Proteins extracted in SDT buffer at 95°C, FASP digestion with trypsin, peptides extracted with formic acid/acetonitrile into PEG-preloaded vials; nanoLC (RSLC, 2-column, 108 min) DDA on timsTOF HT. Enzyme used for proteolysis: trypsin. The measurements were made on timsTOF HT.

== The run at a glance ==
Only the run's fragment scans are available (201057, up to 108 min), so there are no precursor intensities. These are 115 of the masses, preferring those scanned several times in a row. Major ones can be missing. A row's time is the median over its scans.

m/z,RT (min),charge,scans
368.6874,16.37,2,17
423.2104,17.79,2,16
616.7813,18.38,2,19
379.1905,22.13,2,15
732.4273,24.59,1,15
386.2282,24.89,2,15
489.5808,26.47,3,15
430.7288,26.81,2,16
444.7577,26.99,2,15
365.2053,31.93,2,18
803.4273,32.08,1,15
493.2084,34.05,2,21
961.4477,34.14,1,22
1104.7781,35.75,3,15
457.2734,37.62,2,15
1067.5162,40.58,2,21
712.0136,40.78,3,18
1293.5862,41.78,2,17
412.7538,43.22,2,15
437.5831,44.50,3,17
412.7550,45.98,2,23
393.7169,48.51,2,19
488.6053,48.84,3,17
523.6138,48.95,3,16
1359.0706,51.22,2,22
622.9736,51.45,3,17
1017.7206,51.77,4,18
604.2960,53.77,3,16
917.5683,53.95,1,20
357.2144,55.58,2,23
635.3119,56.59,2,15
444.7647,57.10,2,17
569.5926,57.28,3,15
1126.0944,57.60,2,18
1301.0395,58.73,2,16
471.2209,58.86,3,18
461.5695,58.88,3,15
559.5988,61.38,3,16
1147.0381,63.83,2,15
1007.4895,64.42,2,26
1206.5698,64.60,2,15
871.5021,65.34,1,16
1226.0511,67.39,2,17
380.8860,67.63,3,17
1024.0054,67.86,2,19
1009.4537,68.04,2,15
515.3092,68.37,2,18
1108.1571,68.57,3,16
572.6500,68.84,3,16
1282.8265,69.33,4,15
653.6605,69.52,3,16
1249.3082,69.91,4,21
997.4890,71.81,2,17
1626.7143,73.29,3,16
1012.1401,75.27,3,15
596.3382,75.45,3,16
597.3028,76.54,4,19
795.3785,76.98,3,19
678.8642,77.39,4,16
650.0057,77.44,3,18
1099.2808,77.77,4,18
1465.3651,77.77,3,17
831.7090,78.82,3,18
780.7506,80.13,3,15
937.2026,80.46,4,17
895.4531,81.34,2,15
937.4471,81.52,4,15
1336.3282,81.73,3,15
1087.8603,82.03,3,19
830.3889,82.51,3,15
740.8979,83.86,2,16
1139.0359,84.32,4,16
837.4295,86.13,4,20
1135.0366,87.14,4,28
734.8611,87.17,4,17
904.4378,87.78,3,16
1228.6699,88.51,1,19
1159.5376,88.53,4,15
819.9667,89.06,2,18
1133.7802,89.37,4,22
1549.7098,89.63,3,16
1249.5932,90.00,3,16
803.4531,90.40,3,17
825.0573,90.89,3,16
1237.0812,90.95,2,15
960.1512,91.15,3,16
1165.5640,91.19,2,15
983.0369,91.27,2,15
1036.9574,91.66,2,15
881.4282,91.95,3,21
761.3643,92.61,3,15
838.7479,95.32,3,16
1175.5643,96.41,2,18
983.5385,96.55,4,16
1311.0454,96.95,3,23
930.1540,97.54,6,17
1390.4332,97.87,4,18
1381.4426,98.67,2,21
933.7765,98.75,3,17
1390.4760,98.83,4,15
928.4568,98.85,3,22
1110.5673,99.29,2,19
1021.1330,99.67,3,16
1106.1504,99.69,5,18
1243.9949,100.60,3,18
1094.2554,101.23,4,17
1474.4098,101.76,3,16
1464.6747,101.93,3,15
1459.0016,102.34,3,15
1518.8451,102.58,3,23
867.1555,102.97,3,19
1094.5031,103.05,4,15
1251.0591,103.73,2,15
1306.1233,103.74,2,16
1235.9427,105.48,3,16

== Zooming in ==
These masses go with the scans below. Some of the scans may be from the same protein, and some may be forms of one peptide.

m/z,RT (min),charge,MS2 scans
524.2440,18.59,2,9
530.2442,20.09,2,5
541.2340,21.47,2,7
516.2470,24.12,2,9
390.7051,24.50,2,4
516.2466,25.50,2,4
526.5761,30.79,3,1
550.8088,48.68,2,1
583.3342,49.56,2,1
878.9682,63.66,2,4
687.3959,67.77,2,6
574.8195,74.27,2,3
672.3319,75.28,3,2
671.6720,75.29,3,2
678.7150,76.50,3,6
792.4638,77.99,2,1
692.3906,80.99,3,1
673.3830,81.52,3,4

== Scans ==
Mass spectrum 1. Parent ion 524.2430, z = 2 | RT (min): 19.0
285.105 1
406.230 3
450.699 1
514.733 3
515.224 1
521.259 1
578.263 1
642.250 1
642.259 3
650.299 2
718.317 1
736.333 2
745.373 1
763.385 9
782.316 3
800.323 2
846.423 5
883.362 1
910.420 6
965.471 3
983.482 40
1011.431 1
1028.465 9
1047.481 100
Assigned peaks: 406.230 is y4, 521.259 is y5 +D, 650.299 is y6 +E, 763.385 is y7 +L, 910.420 is y8 +M[+15.9949], 285.105 is b2 +HM[+15.9949], 642.259 is b5 +LED, 800.323 is b7 +GT, 745.373 is y7-H2O, 846.423 is y8-CH4SO, 782.316 is b7-H2O, 883.362 is b8-H2O, 1047.481 is prec
ID: HM[+15.9949]LEDGTTK, probability 0.99
From: Uncharacterized protein (A0A6M4B796, Pseudomonas phage Epa15)

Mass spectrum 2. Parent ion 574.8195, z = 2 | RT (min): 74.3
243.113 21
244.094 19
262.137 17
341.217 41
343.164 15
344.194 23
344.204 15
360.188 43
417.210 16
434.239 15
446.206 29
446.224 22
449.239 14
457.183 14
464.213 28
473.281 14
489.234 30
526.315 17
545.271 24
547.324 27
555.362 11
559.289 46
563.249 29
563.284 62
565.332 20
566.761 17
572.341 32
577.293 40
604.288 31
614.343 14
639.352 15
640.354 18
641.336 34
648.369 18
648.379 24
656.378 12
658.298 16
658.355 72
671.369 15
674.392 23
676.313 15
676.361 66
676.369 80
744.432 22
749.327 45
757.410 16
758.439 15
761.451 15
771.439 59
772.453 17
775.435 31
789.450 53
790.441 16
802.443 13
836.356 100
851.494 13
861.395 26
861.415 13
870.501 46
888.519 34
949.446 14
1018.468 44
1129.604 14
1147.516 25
Assigned peaks: 360.188 is y3 +VQN, 572.341 is y5 +VL, 449.239 is b4, 577.293 is b5 +Q, 676.369 is b6 +V, 789.450 is b7 +L, 888.519 is b8 +V, 244.094 is y2-NH3, 343.164 is y3-NH3, 344.194 is b3-H2O, 559.289 is b5-H2O, 658.355 is b6-H2O, 771.439 is b7-H2O, 870.501 is b8-H2O, 648.369 is a6, 761.451 is a7, 341.217 is internal-QVL, 464.213 is internal-TFSQ
ID: LTFSQVLVQN, probability 0.99
From: Uncharacterized protein (A0A6M4B796, Pseudomonas phage Epa15)

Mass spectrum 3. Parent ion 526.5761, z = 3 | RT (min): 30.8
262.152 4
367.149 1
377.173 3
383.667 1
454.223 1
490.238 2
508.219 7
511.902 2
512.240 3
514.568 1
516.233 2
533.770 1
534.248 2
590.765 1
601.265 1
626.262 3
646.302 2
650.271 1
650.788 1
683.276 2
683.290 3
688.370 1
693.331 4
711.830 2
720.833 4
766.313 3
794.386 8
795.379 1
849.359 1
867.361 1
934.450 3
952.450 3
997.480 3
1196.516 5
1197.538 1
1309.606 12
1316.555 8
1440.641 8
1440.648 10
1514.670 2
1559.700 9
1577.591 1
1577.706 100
Assigned peaks: 262.152 is y2 +SR, 377.173 is y3 +D, 508.219 is y4 +M, 693.331 is y5 +K[+57.0215], 794.386 is y6 +T, 952.450 is y8 +GT, 534.248 is y9++ +D, 1196.516 is y10 +E, 1309.606 is y11 +L, 1440.648 is y12 +M, 720.833 is y12++, 626.262 is b5, 683.276 is b6 +G, 601.265 is b10++, 1316.555 is b11 +D, 934.450 is y8-H2O, 646.302 is y11-H2O++, 711.830 is y12-H2O++, 766.313 is b7-H2O, 383.667 is b7-H2O++, 867.361 is b8-H2O, 650.271 is b11-NH3++, 1577.706 is prec
ID: HMLEDGTTK[+57.0215]MDSR, probability 0.90
From: Uncharacterized protein (A0A6M4B796, Pseudomonas phage Epa15)

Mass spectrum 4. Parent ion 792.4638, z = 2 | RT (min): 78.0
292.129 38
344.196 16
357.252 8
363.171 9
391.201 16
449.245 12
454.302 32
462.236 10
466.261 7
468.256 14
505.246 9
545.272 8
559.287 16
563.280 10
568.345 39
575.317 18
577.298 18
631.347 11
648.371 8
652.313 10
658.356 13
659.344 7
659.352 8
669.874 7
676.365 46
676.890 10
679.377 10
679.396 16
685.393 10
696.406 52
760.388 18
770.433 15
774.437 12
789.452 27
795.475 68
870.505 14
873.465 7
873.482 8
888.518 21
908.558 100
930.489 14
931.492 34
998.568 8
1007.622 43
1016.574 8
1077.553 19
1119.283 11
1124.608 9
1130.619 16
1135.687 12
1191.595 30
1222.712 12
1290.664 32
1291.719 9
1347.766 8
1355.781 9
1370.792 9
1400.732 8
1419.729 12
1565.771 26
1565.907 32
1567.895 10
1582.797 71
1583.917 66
Compared with scan 2, the neutral mass is about 435.29 Da heavier. The peaks in common include scan 2's b4, b5, b6, b7 and b8. Moved by the same mass: scan 2's y3 to 795.475 (y7 here), y5 to 1007.622 (y9 here).
Assigned peaks: 357.252 is y3 +KPI, 454.302 is y4 +P, 568.345 is y5 +N, 696.406 is y6 +Q, 795.475 is y7 +V, 908.558 is y8 +L, 1007.622 is y9 +V, 1135.687 is y10 +Q, 1222.712 is y11 +S, 685.393 is y12++ +F, 449.245 is b4, 577.298 is b5 +Q, 676.365 is b6 +V, 789.452 is b7 +L, 888.518 is b8 +V, 1016.574 is b9 +Q, 1130.619 is b10 +N, 1355.781 is b12 +PK, 679.377 is y6-NH3, 676.890 is y12-NH3++, 344.196 is b3-H2O, 559.287 is b5-H2O, 658.356 is b6-H2O, 659.344 is b6-NH3, 870.505 is b8-H2O, 998.568 is b9-H2O, 669.874 is b12-NH3++, 648.371 is a6, 1583.917 is prec, 462.236 is internal-FSQV, 468.256 is internal-QNPK
ID: LTFSQVLVQNPKPI, probability 0.99
From: Uncharacterized protein (A0A6M4B796, Pseudomonas phage Epa15)

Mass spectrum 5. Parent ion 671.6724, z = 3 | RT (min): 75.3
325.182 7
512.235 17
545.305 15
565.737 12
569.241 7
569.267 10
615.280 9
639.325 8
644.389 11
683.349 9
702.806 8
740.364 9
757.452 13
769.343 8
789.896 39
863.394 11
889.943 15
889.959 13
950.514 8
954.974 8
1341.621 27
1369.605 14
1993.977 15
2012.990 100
Assigned peaks: 545.305 is y5, 757.452 is y7 +LV, 740.364 is y13++, 789.896 is y14++ +V, 889.959 is y16++ +SI, 954.974 is y17-NH3++
ID: SFSIVDQNTNQLVAADLR with a sodium ion in place of a proton (+21.982 Da) (unlocalised), probability 0.40
From: Uncharacterized protein (A0A6M4B796, Pseudomonas phage Epa15), if the peptide is right

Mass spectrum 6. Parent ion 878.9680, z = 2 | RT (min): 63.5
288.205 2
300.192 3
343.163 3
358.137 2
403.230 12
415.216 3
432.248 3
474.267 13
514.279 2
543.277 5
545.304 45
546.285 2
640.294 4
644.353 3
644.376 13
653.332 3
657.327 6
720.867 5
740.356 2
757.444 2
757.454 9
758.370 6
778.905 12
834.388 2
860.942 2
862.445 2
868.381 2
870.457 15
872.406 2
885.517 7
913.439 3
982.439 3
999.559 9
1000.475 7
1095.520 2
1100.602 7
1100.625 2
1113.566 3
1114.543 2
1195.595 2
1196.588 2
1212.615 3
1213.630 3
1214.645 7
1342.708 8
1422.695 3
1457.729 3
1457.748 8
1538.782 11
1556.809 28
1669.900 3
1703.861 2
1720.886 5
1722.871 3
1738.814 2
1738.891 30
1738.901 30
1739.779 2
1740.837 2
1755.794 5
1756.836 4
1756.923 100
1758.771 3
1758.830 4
Assigned peaks: 288.205 is y2 +LR, 403.230 is y3 +D, 474.267 is y4 +A, 545.304 is y5 +A, 644.376 is y6 +V, 757.454 is y7 +L, 885.517 is y8 +Q, 999.559 is y9 +N, 1100.602 is y10 +T, 1214.645 is y11 +N, 1342.708 is y12 +Q, 1457.729 is y13 +D, 1556.809 is y14 +V, 778.905 is y14++, 1669.900 is y15 +I, 300.192 is b3 +SIV, 415.216 is b4 +D, 543.277 is b5 +Q, 657.327 is b6 +N, 758.370 is b7 +T, 872.406 is b8 +N, 1000.475 is b9 +Q, 1113.566 is b10 +L, 1212.615 is b11 +V, 720.867 is y13-NH3++, 1538.782 is y14-H2O, 640.294 is b6-NH3, 740.356 is b7-H2O, 1195.595 is b11-NH3, 870.457 is prec-NH3++, 1756.923 is prec, 343.163 is internal-VDQ, 358.137 is internal-DQN, 1196.588 is b11-NH3 13C
ID: SIVDQNTNQLVAADLR, probability 0.99
From: Uncharacterized protein (A0A6M4B796, Pseudomonas phage Epa15)

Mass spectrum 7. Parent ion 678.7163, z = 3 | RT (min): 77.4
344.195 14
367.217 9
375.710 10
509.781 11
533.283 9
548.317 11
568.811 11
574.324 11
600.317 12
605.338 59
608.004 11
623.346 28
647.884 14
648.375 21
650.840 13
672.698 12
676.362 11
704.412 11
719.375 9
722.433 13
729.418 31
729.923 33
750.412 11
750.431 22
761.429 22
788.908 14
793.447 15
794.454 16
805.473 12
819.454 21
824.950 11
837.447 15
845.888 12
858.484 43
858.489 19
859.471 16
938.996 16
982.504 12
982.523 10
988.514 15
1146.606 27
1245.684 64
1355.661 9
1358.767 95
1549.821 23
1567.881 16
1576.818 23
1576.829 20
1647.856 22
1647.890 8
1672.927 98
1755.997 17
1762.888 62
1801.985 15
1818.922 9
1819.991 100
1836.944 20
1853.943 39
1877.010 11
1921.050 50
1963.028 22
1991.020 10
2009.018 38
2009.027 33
Compared with scan 4, this peptide measures about 450.21 Da heavier. The peaks in common include that scan's b6. Moved by the same mass: scan 4's y6 to 1146.606 (y9 here), y7 to 1245.684 (y10 here), y8 to 1358.767 (y11 here), y11 to 1672.927 (y14 here).
Assigned peaks: 509.781 is y8++, 1146.606 is y9 +Q, 1245.684 is y10 +V, 623.346 is y10++, 1358.767 is y11 +L, 729.418 is y12++ +V, 793.447 is y13++ +Q, 1672.927 is y14 +S, 1819.991 is y15 +F, 1921.050 is y16 +T, 676.362 is b6, 1755.997 is y15-CH4SO, 1801.985 is y15-H2O, 344.195 is b3-H2O, 648.375 is a6, 672.698 is prec-H2O+++, 729.923 is y12++ 13C
ID: LTFSQVLVQNPKPIM[+15.9949]FR, probability 0.99
From: Uncharacterized protein (A0A6M4B796, Pseudomonas phage Epa15)

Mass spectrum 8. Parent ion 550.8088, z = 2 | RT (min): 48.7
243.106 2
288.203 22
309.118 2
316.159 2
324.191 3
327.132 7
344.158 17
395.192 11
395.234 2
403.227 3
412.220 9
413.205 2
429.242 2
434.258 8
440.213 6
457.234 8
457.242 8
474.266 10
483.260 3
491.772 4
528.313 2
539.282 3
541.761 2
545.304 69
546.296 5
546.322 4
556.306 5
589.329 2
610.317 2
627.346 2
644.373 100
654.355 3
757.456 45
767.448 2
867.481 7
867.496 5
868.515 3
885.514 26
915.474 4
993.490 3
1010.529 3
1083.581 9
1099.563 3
Against scan 6, the neutral mass is about 656.32 Da lighter. The peaks in common include that scan's y2, y3, y4, y5, y6, y7 and y8. Moved by the same mass: that scan's b9 to 344.158 (b3 here), b10 to 457.242 (b4 here), b11 to 556.306 (b5 here).
Assigned peaks: 288.203 is y2 +LR, 403.227 is y3 +D, 474.266 is y4 +A, 545.304 is y5 +A, 644.373 is y6 +V, 757.456 is y7 +L, 885.514 is y8 +Q, 344.158 is b3 +TNQ, 457.242 is b4 +L, 556.306 is b5 +V, 627.346 is b6 +A, 867.496 is y8-H2O, 434.258 is y8-H2O++, 491.772 is y9-NH3++, 327.132 is b3-NH3, 440.213 is b4-NH3, 539.282 is b5-NH3, 610.317 is b6-NH3, 316.159 is a3, 429.242 is a4, 528.313 is a5
ID: TNQLVAADLR, probability 0.99
From: Uncharacterized protein (A0A6M4B796, Pseudomonas phage Epa15)

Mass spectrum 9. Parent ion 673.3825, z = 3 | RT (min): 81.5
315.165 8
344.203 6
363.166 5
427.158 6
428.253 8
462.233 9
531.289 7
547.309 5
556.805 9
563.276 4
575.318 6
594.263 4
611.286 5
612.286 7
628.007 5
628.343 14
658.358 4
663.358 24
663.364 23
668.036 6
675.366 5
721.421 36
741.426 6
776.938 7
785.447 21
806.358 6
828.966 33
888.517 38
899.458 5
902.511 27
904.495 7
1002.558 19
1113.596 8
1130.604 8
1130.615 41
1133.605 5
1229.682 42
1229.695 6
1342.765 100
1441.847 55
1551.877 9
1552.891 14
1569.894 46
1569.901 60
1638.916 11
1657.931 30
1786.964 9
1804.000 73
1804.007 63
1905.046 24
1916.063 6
Compared with scan 7, the neutral mass is about 16.00 Da lighter. Moved by the same mass, divided by the ion's charge: scan 7's y10 to 1229.682, y11 to 1342.765, y12++ to 721.421, y13++ to 785.447, y15 to 1804.000.
Assigned peaks: 663.364 is y5, 1002.558 is y8 +NPK, 1229.682 is y10 +VQ, 1342.765 is y11 +L, 1441.847 is y12 +V, 721.421 is y12++, 1569.894 is y13 +Q, 785.447 is y13++, 828.966 is y14++ +S, 1804.000 is y15 +F, 902.511 is y15++, 1905.046 is y16 +T, 888.517 is b8, 1130.615 is b10 +QN, 776.938 is y13-NH3++, 1638.916 is y14-H2O, 1786.964 is y15-NH3, 344.203 is b3-H2O, 658.358 is b6-H2O, 1113.596 is b10-NH3, 315.165 is internal-SQV, 363.166 is internal-FSQ, 428.253 is internal-SQVL, 462.233 is internal-FSQV
ID: LTFSQVLVQNPKPIMFR, probability 0.99
From: Uncharacterized protein (A0A6M4B796, Pseudomonas phage Epa15)

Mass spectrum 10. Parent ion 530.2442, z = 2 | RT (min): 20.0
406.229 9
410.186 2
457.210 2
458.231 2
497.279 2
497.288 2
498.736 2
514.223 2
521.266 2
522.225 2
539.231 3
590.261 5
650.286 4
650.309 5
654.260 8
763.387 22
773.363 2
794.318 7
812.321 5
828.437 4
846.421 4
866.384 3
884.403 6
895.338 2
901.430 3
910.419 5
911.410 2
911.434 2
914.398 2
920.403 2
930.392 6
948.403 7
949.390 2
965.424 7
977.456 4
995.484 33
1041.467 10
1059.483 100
Against scan 1, the neutral mass is about 12.00 Da heavier. Recurring here: scan 1's y4, y5, y6 and y7. Moved by the same mass: scan 1's b5 to 654.260, b7 to 812.321.
Assigned peaks: 406.229 is y4, 521.266 is y5 +D, 650.309 is y6 +E, 763.387 is y7 +L, 410.186 is b3 +[+27.9949]-HML, 539.231 is b4 +E, 654.260 is b5 +D, 812.321 is b7 +GT, 794.318 is b7-H2O, 1059.483 is prec
ID: [+27.9949]-HMLEDGTTK, probability 0.85
From: Uncharacterized protein (A0A6M4B796, Pseudomonas phage Epa15)

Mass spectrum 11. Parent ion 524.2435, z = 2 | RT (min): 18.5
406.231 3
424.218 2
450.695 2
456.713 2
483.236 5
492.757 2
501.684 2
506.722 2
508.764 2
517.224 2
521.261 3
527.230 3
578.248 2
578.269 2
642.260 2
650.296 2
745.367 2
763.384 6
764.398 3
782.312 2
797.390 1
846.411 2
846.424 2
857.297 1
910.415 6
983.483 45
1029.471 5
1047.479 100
Same precursor as scan 1. The peaks in common include that scan's b5, y4, y5, y6, y7 and y8.
Assigned peaks: 406.231 is y4, 521.261 is y5 +D, 650.296 is y6 +E, 763.384 is y7 +L, 910.415 is y8 +M[+15.9949], 527.230 is b4, 642.260 is b5 +D, 745.367 is y7-H2O, 846.424 is y8-CH4SO, 782.312 is b7-H2O, 1047.479 is prec
ID: HM[+15.9949]LEDGTTK, probability 0.90
From: Uncharacterized protein (A0A6M4B796, Pseudomonas phage Epa15)

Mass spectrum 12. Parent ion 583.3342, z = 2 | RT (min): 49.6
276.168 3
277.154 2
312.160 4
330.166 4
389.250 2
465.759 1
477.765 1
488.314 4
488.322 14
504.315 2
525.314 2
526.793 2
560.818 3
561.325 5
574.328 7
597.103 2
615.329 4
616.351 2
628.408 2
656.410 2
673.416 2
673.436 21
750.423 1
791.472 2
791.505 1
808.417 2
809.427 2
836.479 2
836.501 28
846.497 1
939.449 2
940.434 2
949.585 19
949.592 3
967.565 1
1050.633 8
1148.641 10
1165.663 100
Assigned peaks: 276.168 is y2 +TR, 389.250 is y3 +I, 488.322 is y4 +V, 673.436 is y5 +K[+57.0215], 836.501 is y6 +Y, 949.585 is y7 +L, 1050.633 is y8 +T, 330.166 is b3 +DTL, 656.410 is y5-NH3, 312.160 is b3-H2O, 574.328 is prec-H2O++, 1165.663 is prec, 277.154 is internal-LY
ID: DTLYK[+57.0215]VITR, probability 0.90
From: Uncharacterized protein (A0A6M4B796, Pseudomonas phage Epa15)

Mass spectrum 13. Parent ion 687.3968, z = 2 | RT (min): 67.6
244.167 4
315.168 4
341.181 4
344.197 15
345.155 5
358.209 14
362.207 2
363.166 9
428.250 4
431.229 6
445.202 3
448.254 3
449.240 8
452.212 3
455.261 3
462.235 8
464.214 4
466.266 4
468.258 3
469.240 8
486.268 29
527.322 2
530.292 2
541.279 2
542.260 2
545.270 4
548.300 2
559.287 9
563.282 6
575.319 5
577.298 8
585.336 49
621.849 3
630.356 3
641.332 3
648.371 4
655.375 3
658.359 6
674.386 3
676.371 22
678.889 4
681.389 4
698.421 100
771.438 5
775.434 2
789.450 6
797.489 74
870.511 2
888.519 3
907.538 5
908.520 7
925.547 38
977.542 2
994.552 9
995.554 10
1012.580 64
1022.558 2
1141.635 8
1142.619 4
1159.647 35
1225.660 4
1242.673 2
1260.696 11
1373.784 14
Against scan 4, this peptide measures about 210.13 Da lighter. The peaks in common include scan 4's b4, b5, b6, b7 and b8. Shifted by that mass: scan 4's y4 to 244.167 (y2 here), y5 to 358.209 (y3 here), y6 to 486.268 (y4 here), y7 to 585.336 (y5 here), y8 to 698.421 (y6 here).
Assigned peaks: 244.167 is y2 +PK, 358.209 is y3 +N, 486.268 is y4 +Q, 585.336 is y5 +V, 698.421 is y6 +L, 797.489 is y7 +V, 925.547 is y8 +Q, 1012.580 is y9 +S, 1159.647 is y10 +F, 1260.696 is y11 +T, 362.207 is b3 +LTF, 449.240 is b4 +S, 577.298 is b5 +Q, 676.371 is b6 +V, 789.450 is b7 +L, 888.519 is b8 +V, 341.181 is y3-NH3, 468.258 is y4-H2O, 469.240 is y4-NH3, 681.389 is y6-NH3, 908.520 is y8-NH3, 995.554 is y9-NH3, 1141.635 is y10-H2O, 1142.619 is y10-NH3, 621.849 is y11-H2O++, 344.197 is b3-H2O, 431.229 is b4-H2O, 559.287 is b5-H2O, 658.359 is b6-H2O, 771.438 is b7-H2O, 870.511 is b8-H2O, 648.371 is a6, 1373.784 is prec, 315.168 is internal-SQV, 345.155 is internal-FSQ-H2O, 363.166 is internal-FSQ, 428.250 is internal-SQVL, 455.261 is internal-LVQN, 462.235 is internal-FSQV, 464.214 is internal-TFSQ
ID: LTFSQVLVQNPK, probability 0.99
From: Uncharacterized protein (A0A6M4B796, Pseudomonas phage Epa15)

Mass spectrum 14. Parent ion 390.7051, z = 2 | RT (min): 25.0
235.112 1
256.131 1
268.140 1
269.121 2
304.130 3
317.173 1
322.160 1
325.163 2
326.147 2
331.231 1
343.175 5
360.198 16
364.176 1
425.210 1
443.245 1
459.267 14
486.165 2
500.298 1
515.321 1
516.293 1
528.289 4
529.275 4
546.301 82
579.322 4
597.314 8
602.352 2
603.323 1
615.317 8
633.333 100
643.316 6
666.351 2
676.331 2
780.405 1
Assigned peaks: 360.198 is y3 +GQR, 459.267 is y4 +V, 546.301 is y5 +S, 633.333 is y6 +S, 317.173 is y6++, 235.112 is b2 +FS, 343.175 is y3-NH3, 528.289 is y5-H2O, 529.275 is y5-NH3, 615.317 is y6-H2O, 304.130 is b3-H2O, 780.405 is prec
ID: FSSVGQR, probability 0.98
From: Uncharacterized protein (A0A6M4B796, Pseudomonas phage Epa15)

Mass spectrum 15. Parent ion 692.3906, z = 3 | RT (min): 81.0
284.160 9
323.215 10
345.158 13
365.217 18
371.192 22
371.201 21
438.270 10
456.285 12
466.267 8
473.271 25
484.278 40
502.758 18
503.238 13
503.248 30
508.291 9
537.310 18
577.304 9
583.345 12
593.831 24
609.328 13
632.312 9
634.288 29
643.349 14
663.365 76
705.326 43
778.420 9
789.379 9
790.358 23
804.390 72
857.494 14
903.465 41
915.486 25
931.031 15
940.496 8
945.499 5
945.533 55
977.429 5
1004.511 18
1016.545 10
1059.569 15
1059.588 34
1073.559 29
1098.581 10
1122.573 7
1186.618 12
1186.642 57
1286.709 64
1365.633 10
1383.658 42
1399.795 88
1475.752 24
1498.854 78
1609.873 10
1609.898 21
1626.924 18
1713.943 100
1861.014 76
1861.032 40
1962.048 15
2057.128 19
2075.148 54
Compared with scan 9, the neutral mass is about 57.02 Da heavier. Shared peaks include scan 9's y5. Shifted by that mass: scan 9's y8 to 1059.569, y10 to 1286.709, y11 to 1399.795, y12 to 1498.854, y13 to 1626.924.
Assigned peaks: 663.365 is y5, 945.533 is y7 +PK[+57.0215], 473.271 is y7++, 1059.569 is y8 +N, 1286.709 is y10 +VQ, 1399.795 is y11 +L, 1498.854 is y12 +V, 1626.924 is y13 +Q, 1713.943 is y14 +S, 857.494 is y14++, 1861.014 is y15 +F, 1962.048 is y16 +T, 577.304 is b5, 1609.898 is y13-NH3, 2075.148 is prec
ID: LTFSQVLVQNPK[+57.0215]PIMFR, probability 0.75
From: Uncharacterized protein (A0A6M4B796, Pseudomonas phage Epa15), if the peptide is right

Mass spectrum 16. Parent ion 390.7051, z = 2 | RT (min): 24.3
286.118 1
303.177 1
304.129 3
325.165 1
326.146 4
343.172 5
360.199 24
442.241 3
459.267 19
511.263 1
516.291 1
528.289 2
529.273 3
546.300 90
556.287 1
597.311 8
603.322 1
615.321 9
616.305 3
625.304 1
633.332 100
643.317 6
The same precursor as scan 14. Recurring here: that scan's y3, y4, y5 and y6.
Assigned peaks: 303.177 is y2 +QR, 360.199 is y3 +G, 459.267 is y4 +V, 546.300 is y5 +S, 633.332 is y6 +S, 343.172 is y3-NH3, 442.241 is y4-NH3, 528.289 is y5-H2O, 529.273 is y5-NH3, 615.321 is y6-H2O, 616.305 is y6-NH3, 304.129 is b3-H2O
ID: FSSVGQR, probability 0.99
From: Uncharacterized protein (A0A6M4B796, Pseudomonas phage Epa15)

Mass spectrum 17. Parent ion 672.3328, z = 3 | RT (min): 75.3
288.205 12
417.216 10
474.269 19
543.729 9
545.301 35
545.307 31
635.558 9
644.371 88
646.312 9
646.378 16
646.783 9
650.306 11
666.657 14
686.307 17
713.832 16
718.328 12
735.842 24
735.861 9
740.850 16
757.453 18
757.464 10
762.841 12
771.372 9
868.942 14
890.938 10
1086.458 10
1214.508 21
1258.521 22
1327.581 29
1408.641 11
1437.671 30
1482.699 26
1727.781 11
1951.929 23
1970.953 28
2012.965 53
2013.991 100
Assigned peaks: 288.205 is y2 +LR, 474.269 is y4 +AD, 545.301 is y5 +A, 644.371 is y6 +V, 757.453 is y7 +L, 890.938 is y16++, 1258.521 is b11, 1727.781 is b16, 417.216 is b4-H2O, 666.657 is prec-NH3+++
ID: SFSIVDQNTNQLVAADLR, carrying an aluminium ion in place of three protons (+23.958 Da) at an undetermined site, probability 0.40
From: Uncharacterized protein (A0A6M4B796, Pseudomonas phage Epa15), if the peptide is right

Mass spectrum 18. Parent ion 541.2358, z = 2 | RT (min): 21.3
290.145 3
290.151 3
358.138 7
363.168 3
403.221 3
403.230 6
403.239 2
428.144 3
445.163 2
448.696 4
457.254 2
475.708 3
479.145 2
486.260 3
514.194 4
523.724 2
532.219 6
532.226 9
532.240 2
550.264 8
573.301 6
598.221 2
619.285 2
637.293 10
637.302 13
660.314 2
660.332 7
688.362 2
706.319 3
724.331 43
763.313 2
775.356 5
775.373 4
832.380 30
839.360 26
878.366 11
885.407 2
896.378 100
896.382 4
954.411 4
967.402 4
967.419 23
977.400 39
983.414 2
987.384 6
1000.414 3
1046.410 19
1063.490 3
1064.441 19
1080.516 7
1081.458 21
Assigned peaks: 290.145 is y2 +DR, 403.230 is y3 +I, 550.264 is y4 +M[+15.9949], 637.293 is y5 +S, 724.331 is y6 +S, 839.360 is y7 +D, 896.378 is y8 +G, 448.696 is y8++, 967.419 is y9 +A, 358.138 is b4, 445.163 is b5 +S, 573.301 is y5-CH4SO, 619.285 is y5-H2O, 660.332 is y6-CH4SO, 706.319 is y6-H2O, 775.356 is y7-CH4SO, 832.380 is y8-CH4SO, 878.366 is y8-H2O, 428.144 is b5-NH3, 514.194 is b6-H2O, 532.226 is prec-H2O++, 1081.458 is prec
ID: NAGDSSM[+15.9949]IDR, probability 0.99
From: Uncharacterized protein (A0A6M4B796, Pseudomonas phage Epa15)

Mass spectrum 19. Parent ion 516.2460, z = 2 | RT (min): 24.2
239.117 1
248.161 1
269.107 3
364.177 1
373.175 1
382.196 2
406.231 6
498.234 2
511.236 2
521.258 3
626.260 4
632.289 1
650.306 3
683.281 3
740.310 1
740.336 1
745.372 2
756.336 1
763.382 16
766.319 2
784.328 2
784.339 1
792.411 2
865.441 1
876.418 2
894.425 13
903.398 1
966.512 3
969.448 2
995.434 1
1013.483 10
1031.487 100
Compared with scan 1, this peptide measures about 15.99 Da lighter. The peaks in common include that scan's y4, y5, y6 and y7. Shifted by that mass: that scan's b2 to 269.107, b5 to 626.260, b7 to 784.328, y8 to 894.425.
Assigned peaks: 248.161 is y2 +TK, 406.231 is y4 +GT, 521.258 is y5 +D, 650.306 is y6 +E, 763.382 is y7 +L, 894.425 is y8 +M, 269.107 is b2 +HM, 382.196 is b3 +L, 511.236 is b4 +E, 626.260 is b5 +D, 683.281 is b6 +G, 784.328 is b7 +T, 632.289 is y6-H2O, 745.372 is y7-H2O, 876.418 is y8-H2O, 364.177 is b3-H2O, 766.319 is b7-H2O, 756.336 is a7, 1031.487 is prec
ID: HMLEDGTTK, probability 0.99
From: Uncharacterized protein (A0A6M4B796, Pseudomonas phage Epa15)

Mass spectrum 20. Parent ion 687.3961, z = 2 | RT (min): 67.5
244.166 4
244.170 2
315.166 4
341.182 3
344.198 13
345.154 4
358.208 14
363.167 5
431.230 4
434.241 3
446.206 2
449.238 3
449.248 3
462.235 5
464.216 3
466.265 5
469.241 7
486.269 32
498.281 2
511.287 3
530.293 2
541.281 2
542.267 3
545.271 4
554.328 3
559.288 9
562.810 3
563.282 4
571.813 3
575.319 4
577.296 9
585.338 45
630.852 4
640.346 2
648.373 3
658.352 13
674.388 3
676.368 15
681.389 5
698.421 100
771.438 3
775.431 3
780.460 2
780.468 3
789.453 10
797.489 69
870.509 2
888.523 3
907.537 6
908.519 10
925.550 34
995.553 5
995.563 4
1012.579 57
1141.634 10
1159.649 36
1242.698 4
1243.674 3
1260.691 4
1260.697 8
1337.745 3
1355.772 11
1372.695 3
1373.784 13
The same precursor as scan 13 and at about the same time. Shared peaks include that scan's y4, y5, y6, y7, y8, y9, y10 and y11.
Assigned peaks: 244.166 is y2 +PK, 358.208 is y3 +N, 486.269 is y4 +Q, 585.338 is y5 +V, 698.421 is y6 +L, 797.489 is y7 +V, 925.550 is y8 +Q, 1012.579 is y9 +S, 1159.649 is y10 +F, 1260.697 is y11 +T, 630.852 is y11++, 449.238 is b4, 577.296 is b5 +Q, 676.368 is b6 +V, 789.453 is b7 +L, 888.523 is b8 +V, 341.182 is y3-NH3, 469.241 is y4-NH3, 681.389 is y6-NH3, 780.460 is y7-NH3, 908.519 is y8-NH3, 995.553 is y9-NH3, 498.281 is y9-NH3++, 1141.634 is y10-H2O, 571.813 is y10-NH3++, 1243.674 is y11-NH3, 344.198 is b3-H2O, 431.230 is b4-H2O, 559.288 is b5-H2O, 658.352 is b6-H2O, 771.438 is b7-H2O, 870.509 is b8-H2O, 648.373 is a6, 1373.784 is prec, 315.166 is internal-SQV, 345.154 is internal-FSQ-H2O, 363.167 is internal-FSQ, 462.235 is internal-FSQV, 464.216 is internal-TFSQ
ID: LTFSQVLVQNPK, probability 0.99
From: Uncharacterized protein (A0A6M4B796, Pseudomonas phage Epa15)

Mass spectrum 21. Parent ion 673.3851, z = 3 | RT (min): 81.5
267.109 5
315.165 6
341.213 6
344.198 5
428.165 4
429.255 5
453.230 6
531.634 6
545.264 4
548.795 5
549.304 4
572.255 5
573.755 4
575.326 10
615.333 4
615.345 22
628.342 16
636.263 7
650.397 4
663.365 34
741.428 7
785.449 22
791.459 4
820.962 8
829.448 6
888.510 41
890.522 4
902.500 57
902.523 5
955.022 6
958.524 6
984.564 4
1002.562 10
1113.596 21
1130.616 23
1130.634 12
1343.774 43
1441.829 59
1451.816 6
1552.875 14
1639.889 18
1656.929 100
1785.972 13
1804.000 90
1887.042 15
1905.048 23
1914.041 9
Same precursor as scan 9 and at about the same time. Recurring here: scan 9's b10, y5, y8, y12, y13++, y15, y15++ and y16.
Assigned peaks: 453.230 is y3 +MFR, 663.365 is y5 +PI, 791.459 is y6 +K, 1002.562 is y8 +NP, 615.345 is y10++ +VQ, 1441.829 is y12 +VL, 785.449 is y13++ +Q, 1656.929 is y14 +S, 1804.000 is y15 +F, 902.500 is y15++, 1905.048 is y16 +T, 888.510 is b8, 1130.616 is b10 +QN, 1552.875 is y13-NH3, 1639.889 is y14-NH3, 1785.972 is y15-H2O, 1887.042 is y16-H2O, 344.198 is b3-H2O, 1113.596 is b10-NH3, 315.165 is internal-SQV
ID: LTFSQVLVQNPKPIMFR, probability 0.99
From: Uncharacterized protein (A0A6M4B796, Pseudomonas phage Epa15)

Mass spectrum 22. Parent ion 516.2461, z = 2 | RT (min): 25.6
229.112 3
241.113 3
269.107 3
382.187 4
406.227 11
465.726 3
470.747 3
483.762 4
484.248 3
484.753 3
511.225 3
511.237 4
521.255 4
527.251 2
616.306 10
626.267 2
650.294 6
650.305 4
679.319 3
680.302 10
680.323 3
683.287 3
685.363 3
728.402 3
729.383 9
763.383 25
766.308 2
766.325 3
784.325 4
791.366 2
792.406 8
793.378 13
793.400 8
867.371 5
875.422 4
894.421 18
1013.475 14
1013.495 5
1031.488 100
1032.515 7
The same precursor as scan 19. Recurring here: scan 19's b5, b6, b7, y4, y5, y6, y7 and y8.
Assigned peaks: 406.227 is y4, 521.255 is y5 +D, 650.294 is y6 +E, 763.383 is y7 +L, 894.421 is y8 +M, 269.107 is b2 +HM, 382.187 is b3 +L, 511.237 is b4 +E, 626.267 is b5 +D, 683.287 is b6 +G, 784.325 is b7 +T, 766.325 is b7-H2O, 867.371 is b8-H2O, 241.113 is a2
ID: HMLEDGTTK, probability 0.99
From: Uncharacterized protein (A0A6M4B796, Pseudomonas phage Epa15)

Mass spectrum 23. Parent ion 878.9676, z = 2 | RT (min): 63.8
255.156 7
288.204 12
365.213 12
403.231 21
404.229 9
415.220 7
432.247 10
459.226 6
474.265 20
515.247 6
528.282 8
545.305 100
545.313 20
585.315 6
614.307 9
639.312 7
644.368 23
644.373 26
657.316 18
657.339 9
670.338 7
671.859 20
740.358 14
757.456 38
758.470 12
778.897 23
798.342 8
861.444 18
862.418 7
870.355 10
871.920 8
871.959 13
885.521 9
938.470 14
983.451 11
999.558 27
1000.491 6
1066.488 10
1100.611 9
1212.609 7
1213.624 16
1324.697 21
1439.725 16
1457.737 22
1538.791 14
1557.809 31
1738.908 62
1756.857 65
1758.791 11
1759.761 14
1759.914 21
Same precursor as scan 6 and at about the same time. Shared peaks include that scan's y5, y6, y7, y8, y9, y10, y13 and y14++.
Assigned peaks: 288.204 is y2 +LR, 403.231 is y3 +D, 474.265 is y4 +A, 545.305 is y5 +A, 644.373 is y6 +V, 757.456 is y7 +L, 885.521 is y8 +Q, 999.558 is y9 +N, 1100.611 is y10 +T, 671.859 is y12++ +QN, 1457.737 is y13 +D, 778.897 is y14++ +V, 415.220 is b4, 657.316 is b6 +QN, 1212.609 is b11, 528.282 is y5-NH3, 1324.697 is y12-H2O, 1439.725 is y13-H2O, 1538.791 is y14-H2O, 639.312 is b6-H2O, 740.358 is b7-H2O, 983.451 is b9-NH3
ID: SIVDQNTNQLVAADLR, probability 0.99
From: Uncharacterized protein (A0A6M4B796, Pseudomonas phage Epa15)

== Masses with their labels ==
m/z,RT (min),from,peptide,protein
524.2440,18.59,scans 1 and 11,HM[+15.9949]LEDGTTK,Uncharacterized protein (A0A6M4B796)
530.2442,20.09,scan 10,[+27.9949]-HMLEDGTTK,Uncharacterized protein (A0A6M4B796)
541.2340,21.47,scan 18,NAGDSSM[+15.9949]IDR,Uncharacterized protein (A0A6M4B796)
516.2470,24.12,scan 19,HMLEDGTTK,Uncharacterized protein (A0A6M4B796)
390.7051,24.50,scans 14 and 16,FSSVGQR,Uncharacterized protein (A0A6M4B796)
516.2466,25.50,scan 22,HMLEDGTTK,Uncharacterized protein (A0A6M4B796)
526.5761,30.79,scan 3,HMLEDGTTK[+57.0215]MDSR,Uncharacterized protein (A0A6M4B796)
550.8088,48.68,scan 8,TNQLVAADLR,Uncharacterized protein (A0A6M4B796)
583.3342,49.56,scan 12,DTLYK[+57.0215]VITR,Uncharacterized protein (A0A6M4B796)
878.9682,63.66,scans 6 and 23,SIVDQNTNQLVAADLR,Uncharacterized protein (A0A6M4B796)
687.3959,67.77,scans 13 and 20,LTFSQVLVQNPK,Uncharacterized protein (A0A6M4B796)
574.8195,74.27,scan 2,LTFSQVLVQN,Uncharacterized protein (A0A6M4B796)
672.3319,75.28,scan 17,SFSIVDQNTNQLVAADLR with an aluminium ion in place of three protons (+23.958 Da) (unlocalised) (only a guess),"Uncharacterized protein (A0A6M4B796), if the peptide is right"
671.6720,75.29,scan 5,"SFSIVDQNTNQLVAADLR and a sodium ion in place of a proton (+21.982 Da), position not fixed by the fragments (only a guess)","Uncharacterized protein (A0A6M4B796), if the peptide is right"
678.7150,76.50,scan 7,LTFSQVLVQNPKPIM[+15.9949]FR,Uncharacterized protein (A0A6M4B796)
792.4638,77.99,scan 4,LTFSQVLVQNPKPI,Uncharacterized protein (A0A6M4B796)
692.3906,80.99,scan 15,LTFSQVLVQNPK[+57.0215]PIMFR (uncertain),"Uncharacterized protein (A0A6M4B796), if the peptide is right"
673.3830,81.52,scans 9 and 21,LTFSQVLVQNPKPIMFR,Uncharacterized protein (A0A6M4B796)

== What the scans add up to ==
- Scans 1, 2, 3, 4, 6, 7, 8, 9, 10, 11, 12, 13, 14, 16, 18, 19, 20, 21, 22 and 23: 11 peptides of Uncharacterized protein (A0A6M4B796, Pseudomonas phage Epa15). These scans cover residues 15-30, 38-57, 87-95 and 123-149 of its 179 residues. Scans 5, 15 and 17 may belong here too.